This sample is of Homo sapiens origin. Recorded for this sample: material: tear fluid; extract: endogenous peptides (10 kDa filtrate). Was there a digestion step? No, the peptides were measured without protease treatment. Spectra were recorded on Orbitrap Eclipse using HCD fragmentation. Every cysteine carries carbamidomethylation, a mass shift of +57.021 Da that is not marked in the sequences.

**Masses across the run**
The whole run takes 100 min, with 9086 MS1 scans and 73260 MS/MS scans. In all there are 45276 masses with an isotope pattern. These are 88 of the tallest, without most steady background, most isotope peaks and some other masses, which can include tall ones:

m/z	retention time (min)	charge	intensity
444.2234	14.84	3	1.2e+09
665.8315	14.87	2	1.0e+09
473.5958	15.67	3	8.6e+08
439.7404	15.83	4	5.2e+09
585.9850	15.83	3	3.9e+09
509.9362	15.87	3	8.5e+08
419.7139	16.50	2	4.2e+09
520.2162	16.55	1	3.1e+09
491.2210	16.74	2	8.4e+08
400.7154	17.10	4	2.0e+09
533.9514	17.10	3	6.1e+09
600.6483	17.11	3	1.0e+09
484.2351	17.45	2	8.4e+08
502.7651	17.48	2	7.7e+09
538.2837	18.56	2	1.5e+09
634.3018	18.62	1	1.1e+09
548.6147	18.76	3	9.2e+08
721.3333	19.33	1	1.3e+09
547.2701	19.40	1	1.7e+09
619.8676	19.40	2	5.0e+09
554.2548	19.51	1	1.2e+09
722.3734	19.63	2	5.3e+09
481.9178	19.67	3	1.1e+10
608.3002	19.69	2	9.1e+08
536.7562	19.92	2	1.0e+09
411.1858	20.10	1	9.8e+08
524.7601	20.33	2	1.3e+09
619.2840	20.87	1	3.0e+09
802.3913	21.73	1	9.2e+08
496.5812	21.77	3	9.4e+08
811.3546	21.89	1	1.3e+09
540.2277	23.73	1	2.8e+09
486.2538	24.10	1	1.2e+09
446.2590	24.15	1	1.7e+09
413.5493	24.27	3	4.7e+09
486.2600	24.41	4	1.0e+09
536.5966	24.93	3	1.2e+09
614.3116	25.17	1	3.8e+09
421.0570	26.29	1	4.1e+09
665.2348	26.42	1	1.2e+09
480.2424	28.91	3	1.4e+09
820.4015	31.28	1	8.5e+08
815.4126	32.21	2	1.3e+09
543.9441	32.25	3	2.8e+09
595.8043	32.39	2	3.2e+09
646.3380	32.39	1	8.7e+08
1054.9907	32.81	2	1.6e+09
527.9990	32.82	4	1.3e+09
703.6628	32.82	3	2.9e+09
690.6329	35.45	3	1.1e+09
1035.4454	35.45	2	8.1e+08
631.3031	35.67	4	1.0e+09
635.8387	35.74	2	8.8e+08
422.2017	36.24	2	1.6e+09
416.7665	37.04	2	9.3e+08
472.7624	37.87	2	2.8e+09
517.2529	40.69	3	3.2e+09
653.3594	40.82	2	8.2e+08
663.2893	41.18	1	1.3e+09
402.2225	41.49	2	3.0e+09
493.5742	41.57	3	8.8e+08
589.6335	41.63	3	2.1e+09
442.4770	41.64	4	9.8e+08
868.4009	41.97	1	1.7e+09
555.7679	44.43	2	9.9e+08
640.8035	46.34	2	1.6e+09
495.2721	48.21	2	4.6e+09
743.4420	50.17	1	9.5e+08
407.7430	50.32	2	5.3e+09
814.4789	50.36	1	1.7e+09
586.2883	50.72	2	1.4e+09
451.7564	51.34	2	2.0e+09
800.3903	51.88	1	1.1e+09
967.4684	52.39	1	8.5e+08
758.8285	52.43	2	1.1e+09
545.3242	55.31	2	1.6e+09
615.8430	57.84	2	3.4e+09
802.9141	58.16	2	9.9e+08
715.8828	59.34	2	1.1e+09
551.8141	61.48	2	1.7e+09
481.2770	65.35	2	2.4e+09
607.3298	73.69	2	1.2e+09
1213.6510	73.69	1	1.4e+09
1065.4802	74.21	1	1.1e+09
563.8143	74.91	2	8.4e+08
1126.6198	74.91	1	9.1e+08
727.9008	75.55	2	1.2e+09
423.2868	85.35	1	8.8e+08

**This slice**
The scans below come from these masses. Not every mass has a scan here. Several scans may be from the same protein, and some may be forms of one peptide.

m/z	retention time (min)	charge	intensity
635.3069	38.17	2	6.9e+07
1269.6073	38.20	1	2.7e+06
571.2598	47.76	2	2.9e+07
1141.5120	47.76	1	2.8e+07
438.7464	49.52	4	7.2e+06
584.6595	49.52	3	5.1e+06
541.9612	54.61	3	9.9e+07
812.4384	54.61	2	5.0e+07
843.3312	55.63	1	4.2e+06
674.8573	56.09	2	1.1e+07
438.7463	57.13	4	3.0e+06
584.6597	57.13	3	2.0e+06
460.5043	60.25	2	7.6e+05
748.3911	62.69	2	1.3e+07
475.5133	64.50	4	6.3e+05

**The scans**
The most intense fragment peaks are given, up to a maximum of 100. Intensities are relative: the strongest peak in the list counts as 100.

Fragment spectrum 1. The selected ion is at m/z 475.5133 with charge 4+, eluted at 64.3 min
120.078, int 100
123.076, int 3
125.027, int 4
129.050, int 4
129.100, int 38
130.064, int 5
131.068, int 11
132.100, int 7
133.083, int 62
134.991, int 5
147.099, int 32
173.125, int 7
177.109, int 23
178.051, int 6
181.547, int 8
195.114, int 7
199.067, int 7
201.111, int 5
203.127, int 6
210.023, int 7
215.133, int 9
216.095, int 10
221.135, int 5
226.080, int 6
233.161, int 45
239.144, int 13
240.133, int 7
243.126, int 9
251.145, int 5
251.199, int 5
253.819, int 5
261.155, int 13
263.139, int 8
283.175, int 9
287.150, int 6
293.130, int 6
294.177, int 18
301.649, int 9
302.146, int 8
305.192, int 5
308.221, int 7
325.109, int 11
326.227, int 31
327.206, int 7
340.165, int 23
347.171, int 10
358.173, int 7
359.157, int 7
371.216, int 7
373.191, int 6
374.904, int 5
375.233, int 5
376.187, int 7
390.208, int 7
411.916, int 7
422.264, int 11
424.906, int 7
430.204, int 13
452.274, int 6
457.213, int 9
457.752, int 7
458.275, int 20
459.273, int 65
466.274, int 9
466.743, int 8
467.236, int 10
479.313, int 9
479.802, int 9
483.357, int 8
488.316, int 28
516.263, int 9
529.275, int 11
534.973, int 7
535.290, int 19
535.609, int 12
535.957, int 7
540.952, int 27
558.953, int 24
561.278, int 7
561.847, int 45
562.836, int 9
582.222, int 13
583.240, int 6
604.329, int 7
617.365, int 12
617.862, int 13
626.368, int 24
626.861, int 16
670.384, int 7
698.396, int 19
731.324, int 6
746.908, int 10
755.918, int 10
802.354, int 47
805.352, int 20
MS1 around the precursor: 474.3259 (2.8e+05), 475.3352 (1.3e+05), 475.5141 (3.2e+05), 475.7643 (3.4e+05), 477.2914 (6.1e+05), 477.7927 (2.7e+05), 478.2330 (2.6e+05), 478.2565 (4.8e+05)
Putative IDs:
1) FIENGSEFAQKLLKKF (confidence 99%)
From: Extracellular glycoprotein lacritin (LACRT, Q9GZZ8)
What each peak is:
120.078  imm(F)
561.847  y9++
233.161  a2+
488.316  y8++
626.368  y10++
698.396  y12++
294.177  y2+
261.155  b2+
617.862  y10-NH3++
617.365  y10-H2O++
422.264  y3+
746.908  y13-NH3++
479.802  y8-NH3++
483.357  internal-KLLK
535.957  b14+++
390.208  b3+
203.127  y3-NH3++
374.904  y9+++

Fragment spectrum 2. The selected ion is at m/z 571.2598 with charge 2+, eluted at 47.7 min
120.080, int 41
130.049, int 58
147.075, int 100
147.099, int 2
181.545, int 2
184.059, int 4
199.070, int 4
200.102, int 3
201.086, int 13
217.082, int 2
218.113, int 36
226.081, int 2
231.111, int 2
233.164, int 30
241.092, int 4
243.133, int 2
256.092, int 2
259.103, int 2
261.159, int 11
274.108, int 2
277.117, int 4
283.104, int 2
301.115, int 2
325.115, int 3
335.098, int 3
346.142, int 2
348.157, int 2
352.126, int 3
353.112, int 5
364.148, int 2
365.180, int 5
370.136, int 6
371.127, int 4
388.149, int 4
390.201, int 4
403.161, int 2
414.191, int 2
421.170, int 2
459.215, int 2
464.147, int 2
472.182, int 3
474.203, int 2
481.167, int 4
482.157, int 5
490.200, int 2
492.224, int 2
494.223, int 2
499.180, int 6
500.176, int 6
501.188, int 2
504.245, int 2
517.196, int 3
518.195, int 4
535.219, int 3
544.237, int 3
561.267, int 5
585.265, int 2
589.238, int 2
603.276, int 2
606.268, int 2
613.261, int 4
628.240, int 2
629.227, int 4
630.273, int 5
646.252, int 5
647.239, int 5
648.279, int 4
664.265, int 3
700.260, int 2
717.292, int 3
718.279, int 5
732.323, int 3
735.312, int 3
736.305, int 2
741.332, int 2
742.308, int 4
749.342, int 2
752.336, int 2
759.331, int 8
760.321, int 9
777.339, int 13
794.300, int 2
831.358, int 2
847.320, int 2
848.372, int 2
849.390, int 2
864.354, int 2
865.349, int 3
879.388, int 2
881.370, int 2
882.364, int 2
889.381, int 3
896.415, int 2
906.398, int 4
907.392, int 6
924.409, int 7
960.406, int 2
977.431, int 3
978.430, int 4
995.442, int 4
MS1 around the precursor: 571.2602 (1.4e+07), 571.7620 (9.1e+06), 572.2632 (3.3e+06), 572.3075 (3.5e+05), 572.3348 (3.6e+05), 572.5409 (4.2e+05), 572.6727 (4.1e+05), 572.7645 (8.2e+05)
Putative IDs:
1) FIENGSEFAQ (confidence 99%)
From: Extracellular glycoprotein lacritin (LACRT, Q9GZZ8)
What each peak is:
147.075  y1+
130.049  y1-NH3+
120.080  imm(F)
218.113  y2+
233.164  a2+
777.339  b7+
201.086  y2-NH3+
261.159  b2+
760.321  b7-NH3+
759.331  b7-H2O+
924.409  b8+
907.392  b8-NH3+
365.180  y3+
561.267  b5+
390.201  b3+
199.070  internal-SE-H2O
906.398  b8-H2O+
241.092  internal-NGS-H2O
995.442  b9+
978.430  b9-NH3+
277.117  internal-EF
977.431  b9-H2O+
544.237  b5-NH3+
200.102  y2-H2O+
749.342  a7+
301.115  internal-ENG
348.157  y3-NH3+
364.148  internal-SEF
283.104  internal-ENG-H2O
421.170  internal-GSEF
217.082  internal-SE
259.103  internal-NGS
243.133  internal-IE
494.223  y4+
504.245  b4+
881.370  y8+
896.415  a8+

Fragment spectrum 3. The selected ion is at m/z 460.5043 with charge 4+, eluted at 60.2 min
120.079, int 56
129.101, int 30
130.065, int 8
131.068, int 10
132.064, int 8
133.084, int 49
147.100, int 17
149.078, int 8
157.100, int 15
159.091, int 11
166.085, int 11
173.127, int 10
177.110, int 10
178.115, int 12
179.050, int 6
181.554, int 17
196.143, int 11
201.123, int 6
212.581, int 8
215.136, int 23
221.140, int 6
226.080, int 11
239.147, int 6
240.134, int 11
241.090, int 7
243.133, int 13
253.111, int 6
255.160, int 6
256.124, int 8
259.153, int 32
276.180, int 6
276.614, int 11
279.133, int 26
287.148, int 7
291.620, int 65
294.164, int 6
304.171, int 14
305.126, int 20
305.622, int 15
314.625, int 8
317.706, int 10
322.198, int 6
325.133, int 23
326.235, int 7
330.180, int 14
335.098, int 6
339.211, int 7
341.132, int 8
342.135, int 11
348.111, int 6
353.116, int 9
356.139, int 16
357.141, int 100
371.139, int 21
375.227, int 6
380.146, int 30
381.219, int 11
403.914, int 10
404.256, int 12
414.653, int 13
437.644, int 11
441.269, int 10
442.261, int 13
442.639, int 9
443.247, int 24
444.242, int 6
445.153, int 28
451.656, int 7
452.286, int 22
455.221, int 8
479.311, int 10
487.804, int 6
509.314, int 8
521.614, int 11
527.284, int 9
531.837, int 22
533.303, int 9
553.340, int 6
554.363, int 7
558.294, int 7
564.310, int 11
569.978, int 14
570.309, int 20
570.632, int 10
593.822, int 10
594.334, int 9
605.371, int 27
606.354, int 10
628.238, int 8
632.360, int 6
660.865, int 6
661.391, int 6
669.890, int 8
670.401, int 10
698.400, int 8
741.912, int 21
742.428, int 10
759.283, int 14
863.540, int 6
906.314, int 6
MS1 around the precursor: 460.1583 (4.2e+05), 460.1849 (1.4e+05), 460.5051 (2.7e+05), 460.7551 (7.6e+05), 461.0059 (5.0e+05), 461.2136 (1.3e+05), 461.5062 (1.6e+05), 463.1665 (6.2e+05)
Putative IDs:
1) IENGSEFAQKLLKKFS (confidence 90%)
From: Extracellular glycoprotein lacritin (LACRT, Q9GZZ8)
What each peak is:
120.079  imm(F)
605.371  y10++
215.136  a2+
531.837  y9++
741.912  y13++
243.133  b2+
381.219  y3+
403.914  y10+++
509.314  y4+
669.890  y11++
487.804  y8-NH3++
255.160  y4++
661.391  y11-NH3++

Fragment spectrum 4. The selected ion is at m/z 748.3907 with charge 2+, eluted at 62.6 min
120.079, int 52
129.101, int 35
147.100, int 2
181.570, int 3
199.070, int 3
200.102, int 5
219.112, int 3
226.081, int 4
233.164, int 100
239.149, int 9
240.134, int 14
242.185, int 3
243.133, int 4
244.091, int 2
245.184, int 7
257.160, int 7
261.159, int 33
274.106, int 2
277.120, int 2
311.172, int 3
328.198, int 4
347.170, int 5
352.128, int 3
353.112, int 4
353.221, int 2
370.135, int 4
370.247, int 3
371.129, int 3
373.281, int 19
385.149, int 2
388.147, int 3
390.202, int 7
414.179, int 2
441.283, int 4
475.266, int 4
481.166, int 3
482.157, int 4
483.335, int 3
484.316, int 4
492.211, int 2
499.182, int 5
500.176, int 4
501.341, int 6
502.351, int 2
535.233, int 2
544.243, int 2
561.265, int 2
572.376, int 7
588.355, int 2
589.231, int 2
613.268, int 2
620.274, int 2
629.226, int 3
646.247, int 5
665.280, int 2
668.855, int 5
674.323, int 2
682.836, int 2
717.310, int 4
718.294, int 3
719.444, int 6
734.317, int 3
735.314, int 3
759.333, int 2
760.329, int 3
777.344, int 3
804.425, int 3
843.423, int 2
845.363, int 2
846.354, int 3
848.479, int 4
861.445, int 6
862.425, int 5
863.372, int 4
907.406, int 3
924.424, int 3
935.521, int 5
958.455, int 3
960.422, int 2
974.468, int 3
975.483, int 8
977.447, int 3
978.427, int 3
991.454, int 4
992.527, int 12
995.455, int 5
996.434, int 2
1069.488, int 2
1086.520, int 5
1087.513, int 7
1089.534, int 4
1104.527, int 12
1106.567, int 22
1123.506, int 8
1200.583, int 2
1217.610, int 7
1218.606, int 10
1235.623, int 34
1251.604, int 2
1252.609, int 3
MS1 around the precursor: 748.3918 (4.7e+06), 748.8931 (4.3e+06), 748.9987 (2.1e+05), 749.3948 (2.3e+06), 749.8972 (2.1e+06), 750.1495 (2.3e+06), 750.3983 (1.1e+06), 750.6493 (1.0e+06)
Against scan 2, the neutral mass is about 354.26 Da heavier. Recurring here: scan 2's b2+, b3+, b5+, b7+, b8+ and b9+. Shifted by that mass: scan 2's y1+ to 501.341 (y4+ here), y2+ to 572.376 (y5+ here), y3+ to 719.444 (y6+ here), y4+ to 848.479 (y7+ here), y8+ to 1235.623 (y11+ here).
Putative IDs:
1) FIENGSEFAQKLL (confidence 99%)
From: Extracellular glycoprotein lacritin (LACRT, Q9GZZ8)
What each peak is:
233.164  a2+
120.079  imm(F)
1235.623  y11+
261.159  b2+
1106.567  y10+
373.281  y3+
992.527  y9+
1218.606  y11-NH3+
1123.506  b10+
257.160  internal-QK
390.202  b3+
1217.610  y11-H2O+
572.376  y5+
245.184  y2+
501.341  y4+
719.444  y6+
995.455  b9+
200.102  internal-AQ
347.170  internal-FAQ
935.521  y8+
848.479  y7+
484.316  y4-NH3+
475.266  internal-FAQK
243.133  internal-IE
226.081  internal-EN-H2O
328.198  internal-AQK
441.283  internal-AQKL
760.329  b7-NH3+
370.247  internal-QKL
777.344  b7+
924.424  b8+
977.447  b9-H2O+
978.427  b9-NH3+
1252.609  b11+ 13C
242.185  internal-KL
219.112  internal-FA
388.147  internal-ENGS
244.091  internal-EN
277.120  internal-EF
544.243  b5-NH3+
1251.604  b11+
759.333  b7-H2O+
561.265  b5+
674.323  b12-NH3++
682.836  b12++

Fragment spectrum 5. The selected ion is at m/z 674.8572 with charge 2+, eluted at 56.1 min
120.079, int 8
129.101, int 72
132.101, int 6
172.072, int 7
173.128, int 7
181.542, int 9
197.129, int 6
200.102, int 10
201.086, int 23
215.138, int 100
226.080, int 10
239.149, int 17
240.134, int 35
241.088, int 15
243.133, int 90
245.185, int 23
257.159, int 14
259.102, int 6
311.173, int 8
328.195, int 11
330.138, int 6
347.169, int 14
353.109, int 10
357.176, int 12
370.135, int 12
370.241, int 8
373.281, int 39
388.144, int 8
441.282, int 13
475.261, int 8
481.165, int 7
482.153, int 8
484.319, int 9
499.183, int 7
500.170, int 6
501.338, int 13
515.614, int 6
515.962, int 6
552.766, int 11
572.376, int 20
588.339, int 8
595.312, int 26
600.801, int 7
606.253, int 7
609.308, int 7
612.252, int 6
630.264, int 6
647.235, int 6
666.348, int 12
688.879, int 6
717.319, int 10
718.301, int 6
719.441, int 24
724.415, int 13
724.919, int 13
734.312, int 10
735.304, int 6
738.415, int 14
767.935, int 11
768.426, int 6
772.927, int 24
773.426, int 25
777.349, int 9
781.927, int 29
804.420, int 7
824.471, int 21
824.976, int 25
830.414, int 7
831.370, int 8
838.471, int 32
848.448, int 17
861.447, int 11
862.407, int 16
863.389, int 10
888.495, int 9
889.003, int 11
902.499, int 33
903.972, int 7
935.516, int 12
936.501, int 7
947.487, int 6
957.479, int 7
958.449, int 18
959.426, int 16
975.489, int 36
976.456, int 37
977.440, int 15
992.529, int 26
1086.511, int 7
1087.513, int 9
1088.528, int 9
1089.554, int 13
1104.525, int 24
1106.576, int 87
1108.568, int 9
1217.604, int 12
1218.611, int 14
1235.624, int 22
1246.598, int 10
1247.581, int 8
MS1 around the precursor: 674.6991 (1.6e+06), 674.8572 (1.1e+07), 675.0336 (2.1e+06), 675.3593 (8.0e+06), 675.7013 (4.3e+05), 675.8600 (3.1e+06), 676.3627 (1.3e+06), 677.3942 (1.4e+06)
Against scan 4, this peptide measures about 147.07 Da lighter. Recurring here: scan 4's y3+, y4+, y5+, y6+, y8+, y9+, y10+ and y11+. Moved by the same mass, divided by the ion's charge: scan 4's b3+ to 243.133 (b2+ here), b7+ to 630.264 (b6+ here), b8+ to 777.349 (b7+ here), b11+ to 1104.525 (b10+ here), b12++ to 609.308 (b11++ here).
Putative IDs:
1) IENGSEFAQKLL (confidence 99%)
From: Extracellular glycoprotein lacritin (LACRT, Q9GZZ8)
What each peak is:
215.138  a2+
243.133  b2+
1106.576  y10+
373.281  y3+
992.529  y9+
719.441  y6+
1104.525  b10+
245.185  y2+
1235.624  y11+
572.376  y5+
1218.611  y11-NH3+
257.159  internal-QK
347.169  internal-FAQ
1089.554  y10-NH3+
501.338  y4+
441.282  internal-AQKL
357.176  b3+
1217.604  b11+
935.516  y8+
666.348  parent-NH3++
552.766  b10++
328.195  internal-AQK
200.102  internal-AQ
484.319  y4-NH3+
777.349  b7+
1087.513  b10-NH3+
120.079  imm(F)
388.144  internal-ENGS
475.261  internal-FAQK
370.241  internal-QKL
609.308  b11++
1086.511  b10-H2O+
600.801  b11-NH3++
172.072  internal-NG
612.252  b6-H2O+
132.101  y1+
259.102  internal-NGS
630.264  b6+

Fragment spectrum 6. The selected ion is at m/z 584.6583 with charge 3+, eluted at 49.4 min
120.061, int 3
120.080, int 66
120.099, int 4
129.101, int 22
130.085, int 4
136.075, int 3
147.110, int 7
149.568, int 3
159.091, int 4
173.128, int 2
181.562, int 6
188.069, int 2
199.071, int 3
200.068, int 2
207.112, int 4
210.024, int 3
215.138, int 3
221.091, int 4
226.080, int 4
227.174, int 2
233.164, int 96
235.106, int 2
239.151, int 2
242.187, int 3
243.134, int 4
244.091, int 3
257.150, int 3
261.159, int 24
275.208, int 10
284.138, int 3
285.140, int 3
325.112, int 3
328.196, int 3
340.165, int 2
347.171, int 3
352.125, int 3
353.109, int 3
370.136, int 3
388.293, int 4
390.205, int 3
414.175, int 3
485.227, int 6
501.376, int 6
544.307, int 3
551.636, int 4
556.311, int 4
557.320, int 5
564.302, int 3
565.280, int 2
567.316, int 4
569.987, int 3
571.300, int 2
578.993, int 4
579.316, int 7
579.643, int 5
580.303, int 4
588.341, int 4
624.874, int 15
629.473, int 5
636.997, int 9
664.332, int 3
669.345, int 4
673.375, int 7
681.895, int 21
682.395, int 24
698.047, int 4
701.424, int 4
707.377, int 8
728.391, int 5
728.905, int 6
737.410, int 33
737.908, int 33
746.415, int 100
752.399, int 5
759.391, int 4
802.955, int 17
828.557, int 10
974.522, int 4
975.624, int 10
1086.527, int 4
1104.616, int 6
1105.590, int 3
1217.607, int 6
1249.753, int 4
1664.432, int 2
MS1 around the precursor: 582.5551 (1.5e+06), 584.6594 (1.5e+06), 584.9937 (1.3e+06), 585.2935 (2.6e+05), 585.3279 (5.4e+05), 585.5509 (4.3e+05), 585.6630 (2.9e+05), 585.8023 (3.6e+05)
Relative to scan 1, the neutral mass is about 147.07 Da lighter. The peaks in common include scan 1's b2+ and b3+. Shifted by that mass, divided by the ion's charge: that scan's y12++ to 624.874 (y11++ here).
Putative IDs:
1) FIENGSEFAQKLLKK (confidence 99%)
From: Extracellular glycoprotein lacritin (LACRT, Q9GZZ8)
What each peak is:
746.415  y13++
233.164  a2+
120.080  imm(F)
737.908  y13-NH3++
737.410  y13-H2O++
261.159  b2+
682.395  y12++ 13C
681.895  y12++
802.955  y14++
624.874  y11++
828.557  y7+
975.624  y8+
275.208  y2+
673.375  y12-NH3++
501.376  y4+
629.473  y5+
388.293  y3+
578.993  parent-NH3+++
130.085  y1-NH3+
243.134  internal-IE
390.205  b3+
242.187  internal-KL
347.171  internal-FAQ
244.091  internal-EN
328.196  internal-AQK
215.138  internal-IE-CO
227.174  internal-LL

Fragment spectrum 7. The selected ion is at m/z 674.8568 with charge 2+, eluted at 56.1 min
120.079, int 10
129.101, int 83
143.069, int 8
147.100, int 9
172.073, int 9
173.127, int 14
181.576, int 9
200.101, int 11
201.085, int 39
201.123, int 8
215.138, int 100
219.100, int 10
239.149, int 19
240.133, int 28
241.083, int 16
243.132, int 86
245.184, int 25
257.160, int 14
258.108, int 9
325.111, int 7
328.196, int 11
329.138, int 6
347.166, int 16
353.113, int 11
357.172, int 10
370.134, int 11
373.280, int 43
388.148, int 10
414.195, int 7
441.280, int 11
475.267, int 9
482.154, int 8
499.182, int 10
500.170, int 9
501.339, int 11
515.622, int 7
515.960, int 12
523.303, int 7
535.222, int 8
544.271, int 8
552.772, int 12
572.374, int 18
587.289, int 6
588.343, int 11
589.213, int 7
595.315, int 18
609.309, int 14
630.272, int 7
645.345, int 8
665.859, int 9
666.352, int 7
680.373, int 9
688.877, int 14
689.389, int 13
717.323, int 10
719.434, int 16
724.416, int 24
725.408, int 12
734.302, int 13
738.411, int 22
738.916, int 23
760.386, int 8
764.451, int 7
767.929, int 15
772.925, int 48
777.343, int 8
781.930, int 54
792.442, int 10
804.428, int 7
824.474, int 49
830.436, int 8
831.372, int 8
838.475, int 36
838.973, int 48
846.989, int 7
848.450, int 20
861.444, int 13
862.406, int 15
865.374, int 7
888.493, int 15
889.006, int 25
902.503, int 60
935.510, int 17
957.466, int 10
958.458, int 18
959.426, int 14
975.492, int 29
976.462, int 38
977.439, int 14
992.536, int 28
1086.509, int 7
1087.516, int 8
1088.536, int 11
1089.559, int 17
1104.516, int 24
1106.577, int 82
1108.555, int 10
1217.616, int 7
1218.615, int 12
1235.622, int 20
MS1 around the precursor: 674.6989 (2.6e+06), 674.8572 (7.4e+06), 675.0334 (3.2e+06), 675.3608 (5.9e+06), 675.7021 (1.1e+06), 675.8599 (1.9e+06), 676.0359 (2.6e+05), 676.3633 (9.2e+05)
The same precursor as scan 5 and at about the same time. The peaks in common include scan 5's y3+, y4+, y5+, y6+, y8+, y9+, y10+ and y11+.
Putative IDs:
1) IENGSEFAQKLL (confidence 99%)
From: Extracellular glycoprotein lacritin (LACRT, Q9GZZ8)
What each peak is:
215.138  a2+
243.132  b2+
1106.577  y10+
373.280  y3+
975.492  y9-NH3+
992.536  y9+
245.184  y2+
1104.516  b10+
1235.622  y11+
572.374  y5+
1089.559  y10-NH3+
935.510  y8+
719.434  y6+
609.309  b11++
552.772  b10++
1218.615  y11-NH3+
501.339  y4+
441.280  internal-AQKL
328.196  internal-AQK
120.079  imm(F)
357.172  b3+
475.267  internal-FAQK
665.859  parent-H2O++
1087.516  b10-NH3+
777.343  b7+
1086.509  b10-H2O+
414.195  b4+
1217.616  b11+
630.272  b6+
666.352  parent-NH3++

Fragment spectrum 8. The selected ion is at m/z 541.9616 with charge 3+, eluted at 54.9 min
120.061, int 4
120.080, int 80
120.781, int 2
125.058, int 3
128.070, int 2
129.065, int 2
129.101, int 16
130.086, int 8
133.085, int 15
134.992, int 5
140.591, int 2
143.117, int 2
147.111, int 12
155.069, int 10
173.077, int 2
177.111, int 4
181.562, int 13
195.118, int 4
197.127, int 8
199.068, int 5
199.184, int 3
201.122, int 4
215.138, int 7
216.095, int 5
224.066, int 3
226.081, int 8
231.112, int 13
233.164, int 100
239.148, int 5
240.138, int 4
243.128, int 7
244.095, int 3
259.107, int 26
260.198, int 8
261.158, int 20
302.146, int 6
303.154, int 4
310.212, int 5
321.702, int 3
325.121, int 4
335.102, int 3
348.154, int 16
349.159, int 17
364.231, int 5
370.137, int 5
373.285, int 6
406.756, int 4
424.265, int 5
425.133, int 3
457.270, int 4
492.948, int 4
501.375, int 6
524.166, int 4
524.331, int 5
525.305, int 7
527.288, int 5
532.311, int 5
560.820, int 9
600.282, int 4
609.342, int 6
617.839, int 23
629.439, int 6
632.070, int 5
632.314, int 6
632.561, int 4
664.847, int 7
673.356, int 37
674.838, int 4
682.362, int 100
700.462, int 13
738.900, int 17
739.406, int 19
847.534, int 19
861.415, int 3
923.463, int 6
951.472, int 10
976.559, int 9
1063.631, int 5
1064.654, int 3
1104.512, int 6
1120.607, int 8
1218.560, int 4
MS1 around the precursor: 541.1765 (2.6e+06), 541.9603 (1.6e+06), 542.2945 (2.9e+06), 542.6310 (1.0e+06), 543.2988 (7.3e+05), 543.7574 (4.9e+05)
Compared with scan 6, this peptide measures about 128.09 Da lighter. Shared peaks include scan 6's b2+. Moved by the same mass: scan 6's y3+ to 260.198 (y2+ here), y4+ to 373.285 (y3+ here), y5+ to 501.375 (y4+ here), y7+ to 700.462 (y6+ here), y8+ to 847.534 (y7+ here).
Putative IDs:
1) FIENGSEFAQKLLK (confidence 99%)
From: Extracellular glycoprotein lacritin (LACRT, Q9GZZ8)
What each peak is:
233.164  a2+
682.362  y12++
120.080  imm(F)
673.356  y12-H2O++
617.839  y11++
261.158  b2+
739.406  y13++ 13C
847.534  y7+
738.900  y13++
129.101  y1-H2O+
348.154  internal-EFA
700.462  y6+
147.111  y1+
560.820  y10++
260.198  y2+
130.086  y1-NH3+
373.285  y3+
501.375  y4+
609.342  y11-NH3++
629.439  y5+
532.311  y9++
1063.631  y9+

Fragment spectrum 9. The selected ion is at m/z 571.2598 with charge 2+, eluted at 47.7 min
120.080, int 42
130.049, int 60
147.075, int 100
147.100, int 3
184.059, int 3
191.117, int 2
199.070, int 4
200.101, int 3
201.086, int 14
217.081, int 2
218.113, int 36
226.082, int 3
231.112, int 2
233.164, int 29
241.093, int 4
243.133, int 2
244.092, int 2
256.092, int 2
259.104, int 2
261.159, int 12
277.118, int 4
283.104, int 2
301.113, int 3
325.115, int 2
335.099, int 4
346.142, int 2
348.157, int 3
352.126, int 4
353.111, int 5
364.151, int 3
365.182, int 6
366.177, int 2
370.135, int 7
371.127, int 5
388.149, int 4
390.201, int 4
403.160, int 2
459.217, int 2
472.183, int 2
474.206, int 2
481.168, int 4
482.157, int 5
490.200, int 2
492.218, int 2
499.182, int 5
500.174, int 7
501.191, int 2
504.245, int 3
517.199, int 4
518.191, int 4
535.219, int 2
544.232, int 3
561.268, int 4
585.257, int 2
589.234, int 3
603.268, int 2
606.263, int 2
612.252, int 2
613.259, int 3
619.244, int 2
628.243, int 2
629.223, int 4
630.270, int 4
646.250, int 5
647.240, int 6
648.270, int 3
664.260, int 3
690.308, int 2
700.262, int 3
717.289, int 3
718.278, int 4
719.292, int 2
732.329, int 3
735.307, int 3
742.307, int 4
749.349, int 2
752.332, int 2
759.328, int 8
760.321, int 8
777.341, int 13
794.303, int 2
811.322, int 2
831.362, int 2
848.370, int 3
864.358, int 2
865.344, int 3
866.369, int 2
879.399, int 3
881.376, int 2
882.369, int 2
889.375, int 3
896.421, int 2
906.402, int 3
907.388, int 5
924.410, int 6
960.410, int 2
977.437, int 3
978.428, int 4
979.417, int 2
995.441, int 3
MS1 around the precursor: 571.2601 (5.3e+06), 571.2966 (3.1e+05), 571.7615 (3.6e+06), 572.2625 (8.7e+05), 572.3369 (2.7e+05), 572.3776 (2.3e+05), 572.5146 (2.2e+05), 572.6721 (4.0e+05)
Same precursor as scan 2 and at about the same time. The peaks in common include scan 2's b5+, b7+, b8+, b9+, y1+, y2+, y3+ and y8+.
Putative IDs:
1) FIENGSEFAQ (confidence 99%)
From: Extracellular glycoprotein lacritin (LACRT, Q9GZZ8)
What each peak is:
147.075  y1+
130.049  y1-NH3+
120.080  imm(F)
218.113  y2+
233.164  a2+
201.086  y2-NH3+
777.341  b7+
261.159  b2+
759.328  b7-H2O+
760.321  b7-NH3+
924.410  b8+
365.182  y3+
907.388  b8-NH3+
199.070  internal-SE-H2O
390.201  b3+
388.149  internal-ENGS
561.268  b5+
978.428  b9-NH3+
277.118  internal-EF
241.093  internal-NGS-H2O
735.307  y7-NH3+
906.402  b8-H2O+
301.113  internal-ENG
995.441  b9+
977.437  b9-H2O+
364.151  internal-SEF
504.245  b4+
226.082  internal-EN-H2O
200.101  y2-H2O+
544.232  b5-NH3+
348.157  y3-NH3+
283.104  internal-ENG-H2O
346.142  internal-SEF-H2O
881.376  y8+
259.104  internal-NGS
243.133  internal-IE
749.349  a7+
217.081  internal-SE
244.092  internal-EN
752.332  y7+

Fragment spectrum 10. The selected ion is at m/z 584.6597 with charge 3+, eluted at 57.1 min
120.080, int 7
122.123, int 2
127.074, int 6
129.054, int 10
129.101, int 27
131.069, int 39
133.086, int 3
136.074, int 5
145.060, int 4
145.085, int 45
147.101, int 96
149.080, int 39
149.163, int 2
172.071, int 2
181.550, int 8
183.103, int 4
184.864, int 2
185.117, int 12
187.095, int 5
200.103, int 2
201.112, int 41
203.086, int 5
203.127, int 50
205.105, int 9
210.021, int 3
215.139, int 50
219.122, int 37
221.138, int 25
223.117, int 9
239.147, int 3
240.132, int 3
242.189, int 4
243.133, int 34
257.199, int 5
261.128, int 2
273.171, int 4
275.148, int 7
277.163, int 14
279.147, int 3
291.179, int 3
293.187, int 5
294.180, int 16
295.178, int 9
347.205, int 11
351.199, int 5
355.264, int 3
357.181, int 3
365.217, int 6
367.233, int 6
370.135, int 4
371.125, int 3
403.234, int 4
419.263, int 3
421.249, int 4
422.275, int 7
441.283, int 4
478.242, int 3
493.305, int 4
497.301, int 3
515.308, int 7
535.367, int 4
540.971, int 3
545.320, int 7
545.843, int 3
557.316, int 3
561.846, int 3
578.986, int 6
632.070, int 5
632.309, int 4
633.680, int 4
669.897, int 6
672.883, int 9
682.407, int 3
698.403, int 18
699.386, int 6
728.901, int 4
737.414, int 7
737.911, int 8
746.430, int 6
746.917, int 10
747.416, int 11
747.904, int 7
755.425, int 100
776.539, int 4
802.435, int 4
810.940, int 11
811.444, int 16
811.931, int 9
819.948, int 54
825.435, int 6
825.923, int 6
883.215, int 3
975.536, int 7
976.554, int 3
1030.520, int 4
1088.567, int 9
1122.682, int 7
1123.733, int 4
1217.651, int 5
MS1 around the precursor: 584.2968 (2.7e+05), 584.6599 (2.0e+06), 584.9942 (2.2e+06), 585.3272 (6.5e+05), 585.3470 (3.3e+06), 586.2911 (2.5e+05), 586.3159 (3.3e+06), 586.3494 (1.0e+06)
Compared with scan 3, this peptide measures about 87.03 Da lighter. The peaks in common include scan 3's b2+. Moved by the same mass, divided by the ion's charge: that scan's y3+ to 294.180 (y2+ here), y4+ to 422.275 (y3+ here), y10++ to 561.846 (y9++ here), y13++ to 698.403 (y12++ here).
Putative IDs:
1) IENGSEFAQKLLKKF (confidence 99%)
From: Extracellular glycoprotein lacritin (LACRT, Q9GZZ8)
What each peak is:
755.425  y13++
819.948  y14++
203.127  y3-NH3++
215.139  a2+
243.133  b2+
698.403  y12++
294.180  y2+
811.444  y14-NH3++
810.940  y14-H2O++
747.416  y13-NH3++ 13C
746.917  y13-NH3++
120.080  imm(F)
422.275  y3+
1122.682  y9+
746.430  y13-H2O++
669.897  y11++
578.986  parent-NH3+++
776.539  y6+
441.283  internal-AQKL
535.367  y4+
561.846  y9++
357.181  b3+

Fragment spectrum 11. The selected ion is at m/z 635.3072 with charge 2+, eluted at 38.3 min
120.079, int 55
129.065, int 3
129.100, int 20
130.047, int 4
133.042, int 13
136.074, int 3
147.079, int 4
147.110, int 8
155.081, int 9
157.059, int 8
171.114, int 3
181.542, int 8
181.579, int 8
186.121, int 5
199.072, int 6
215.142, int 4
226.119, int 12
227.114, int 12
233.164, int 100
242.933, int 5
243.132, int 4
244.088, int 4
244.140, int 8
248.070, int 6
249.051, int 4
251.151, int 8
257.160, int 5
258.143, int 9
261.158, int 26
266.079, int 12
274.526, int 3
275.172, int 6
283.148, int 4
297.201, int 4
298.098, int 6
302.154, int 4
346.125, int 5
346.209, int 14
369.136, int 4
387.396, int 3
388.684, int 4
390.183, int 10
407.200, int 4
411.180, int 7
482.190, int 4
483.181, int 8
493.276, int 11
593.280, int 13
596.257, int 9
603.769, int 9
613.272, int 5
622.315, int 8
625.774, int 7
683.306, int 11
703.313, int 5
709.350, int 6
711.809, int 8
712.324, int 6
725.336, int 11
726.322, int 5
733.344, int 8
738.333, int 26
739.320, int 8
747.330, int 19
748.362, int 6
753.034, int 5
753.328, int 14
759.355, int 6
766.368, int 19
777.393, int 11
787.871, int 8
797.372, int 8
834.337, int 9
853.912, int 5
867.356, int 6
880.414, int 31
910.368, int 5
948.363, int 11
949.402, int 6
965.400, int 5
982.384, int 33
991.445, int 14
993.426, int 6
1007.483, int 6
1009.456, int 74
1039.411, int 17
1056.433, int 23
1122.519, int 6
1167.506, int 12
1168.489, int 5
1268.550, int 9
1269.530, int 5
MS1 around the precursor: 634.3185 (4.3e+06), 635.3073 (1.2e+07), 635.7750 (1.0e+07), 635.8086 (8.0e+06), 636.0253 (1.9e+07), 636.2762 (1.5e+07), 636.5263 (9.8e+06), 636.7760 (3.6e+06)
Relative to scan 2, this peptide measures about 128.09 Da heavier. Recurring here: scan 2's b2+. Moved by the same mass: that scan's y1+ to 275.172 (y2+ here), y2+ to 346.209 (y3+ here), y3+ to 493.276 (y4+ here), y4+ to 622.315 (y5+ here), y8+ to 1009.456 (y9+ here).
Putative IDs:
1) FIENGSEFAQK (confidence 99%)
From: Extracellular glycoprotein lacritin (LACRT, Q9GZZ8)
What each peak is:
233.164  a2+
1009.456  y9+
120.079  imm(F)
880.414  y8+
261.158  b2+
129.100  y1-H2O+
766.368  y7+
991.445  y9-H2O+
346.209  y3+
493.276  y4+
258.143  y2-NH3+
622.315  y5+
147.110  y1+
275.172  y2+
709.350  y6+
748.362  y7-H2O+
257.160  y2-H2O+
Likely interfering peptide: SRYWCNDGKTPGAVNACHLSCS, 4+, precursor 635.77. Ions: b2+ 244.140, y2+ 266.079, b3+ 407.200, b4+ 593.280, b6+ 867.356, y8+ 948.363, b7+ 982.384, b10+ 1268.550

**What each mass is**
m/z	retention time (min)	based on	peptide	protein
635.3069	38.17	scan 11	FIENGSEFAQK	LACRT
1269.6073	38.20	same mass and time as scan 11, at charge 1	FIENGSEFAQK	LACRT
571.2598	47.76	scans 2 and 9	FIENGSEFAQ	LACRT
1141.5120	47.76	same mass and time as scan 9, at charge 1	FIENGSEFAQ	LACRT
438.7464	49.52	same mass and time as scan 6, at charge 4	FIENGSEFAQKLLKK	LACRT
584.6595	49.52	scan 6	FIENGSEFAQKLLKK	LACRT
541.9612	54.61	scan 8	FIENGSEFAQKLLK	LACRT
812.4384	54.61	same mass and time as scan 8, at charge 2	FIENGSEFAQKLLK	LACRT
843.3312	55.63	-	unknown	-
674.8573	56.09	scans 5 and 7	IENGSEFAQKLL	LACRT
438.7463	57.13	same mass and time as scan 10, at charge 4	IENGSEFAQKLLKKF	LACRT
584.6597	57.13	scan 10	IENGSEFAQKLLKKF	LACRT
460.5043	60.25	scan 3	IENGSEFAQKLLKKFS	LACRT
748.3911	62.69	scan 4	FIENGSEFAQKLL	LACRT
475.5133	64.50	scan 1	FIENGSEFAQKLLKKF	LACRT

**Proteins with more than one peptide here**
- Scans 1, 2, 3, 4, 5, 6, 7, 8, 9, 10 and 11: 9 peptides of Extracellular glycoprotein lacritin (LACRT, Q9GZZ8). These scans cover residues 116-132 of its 138 residues.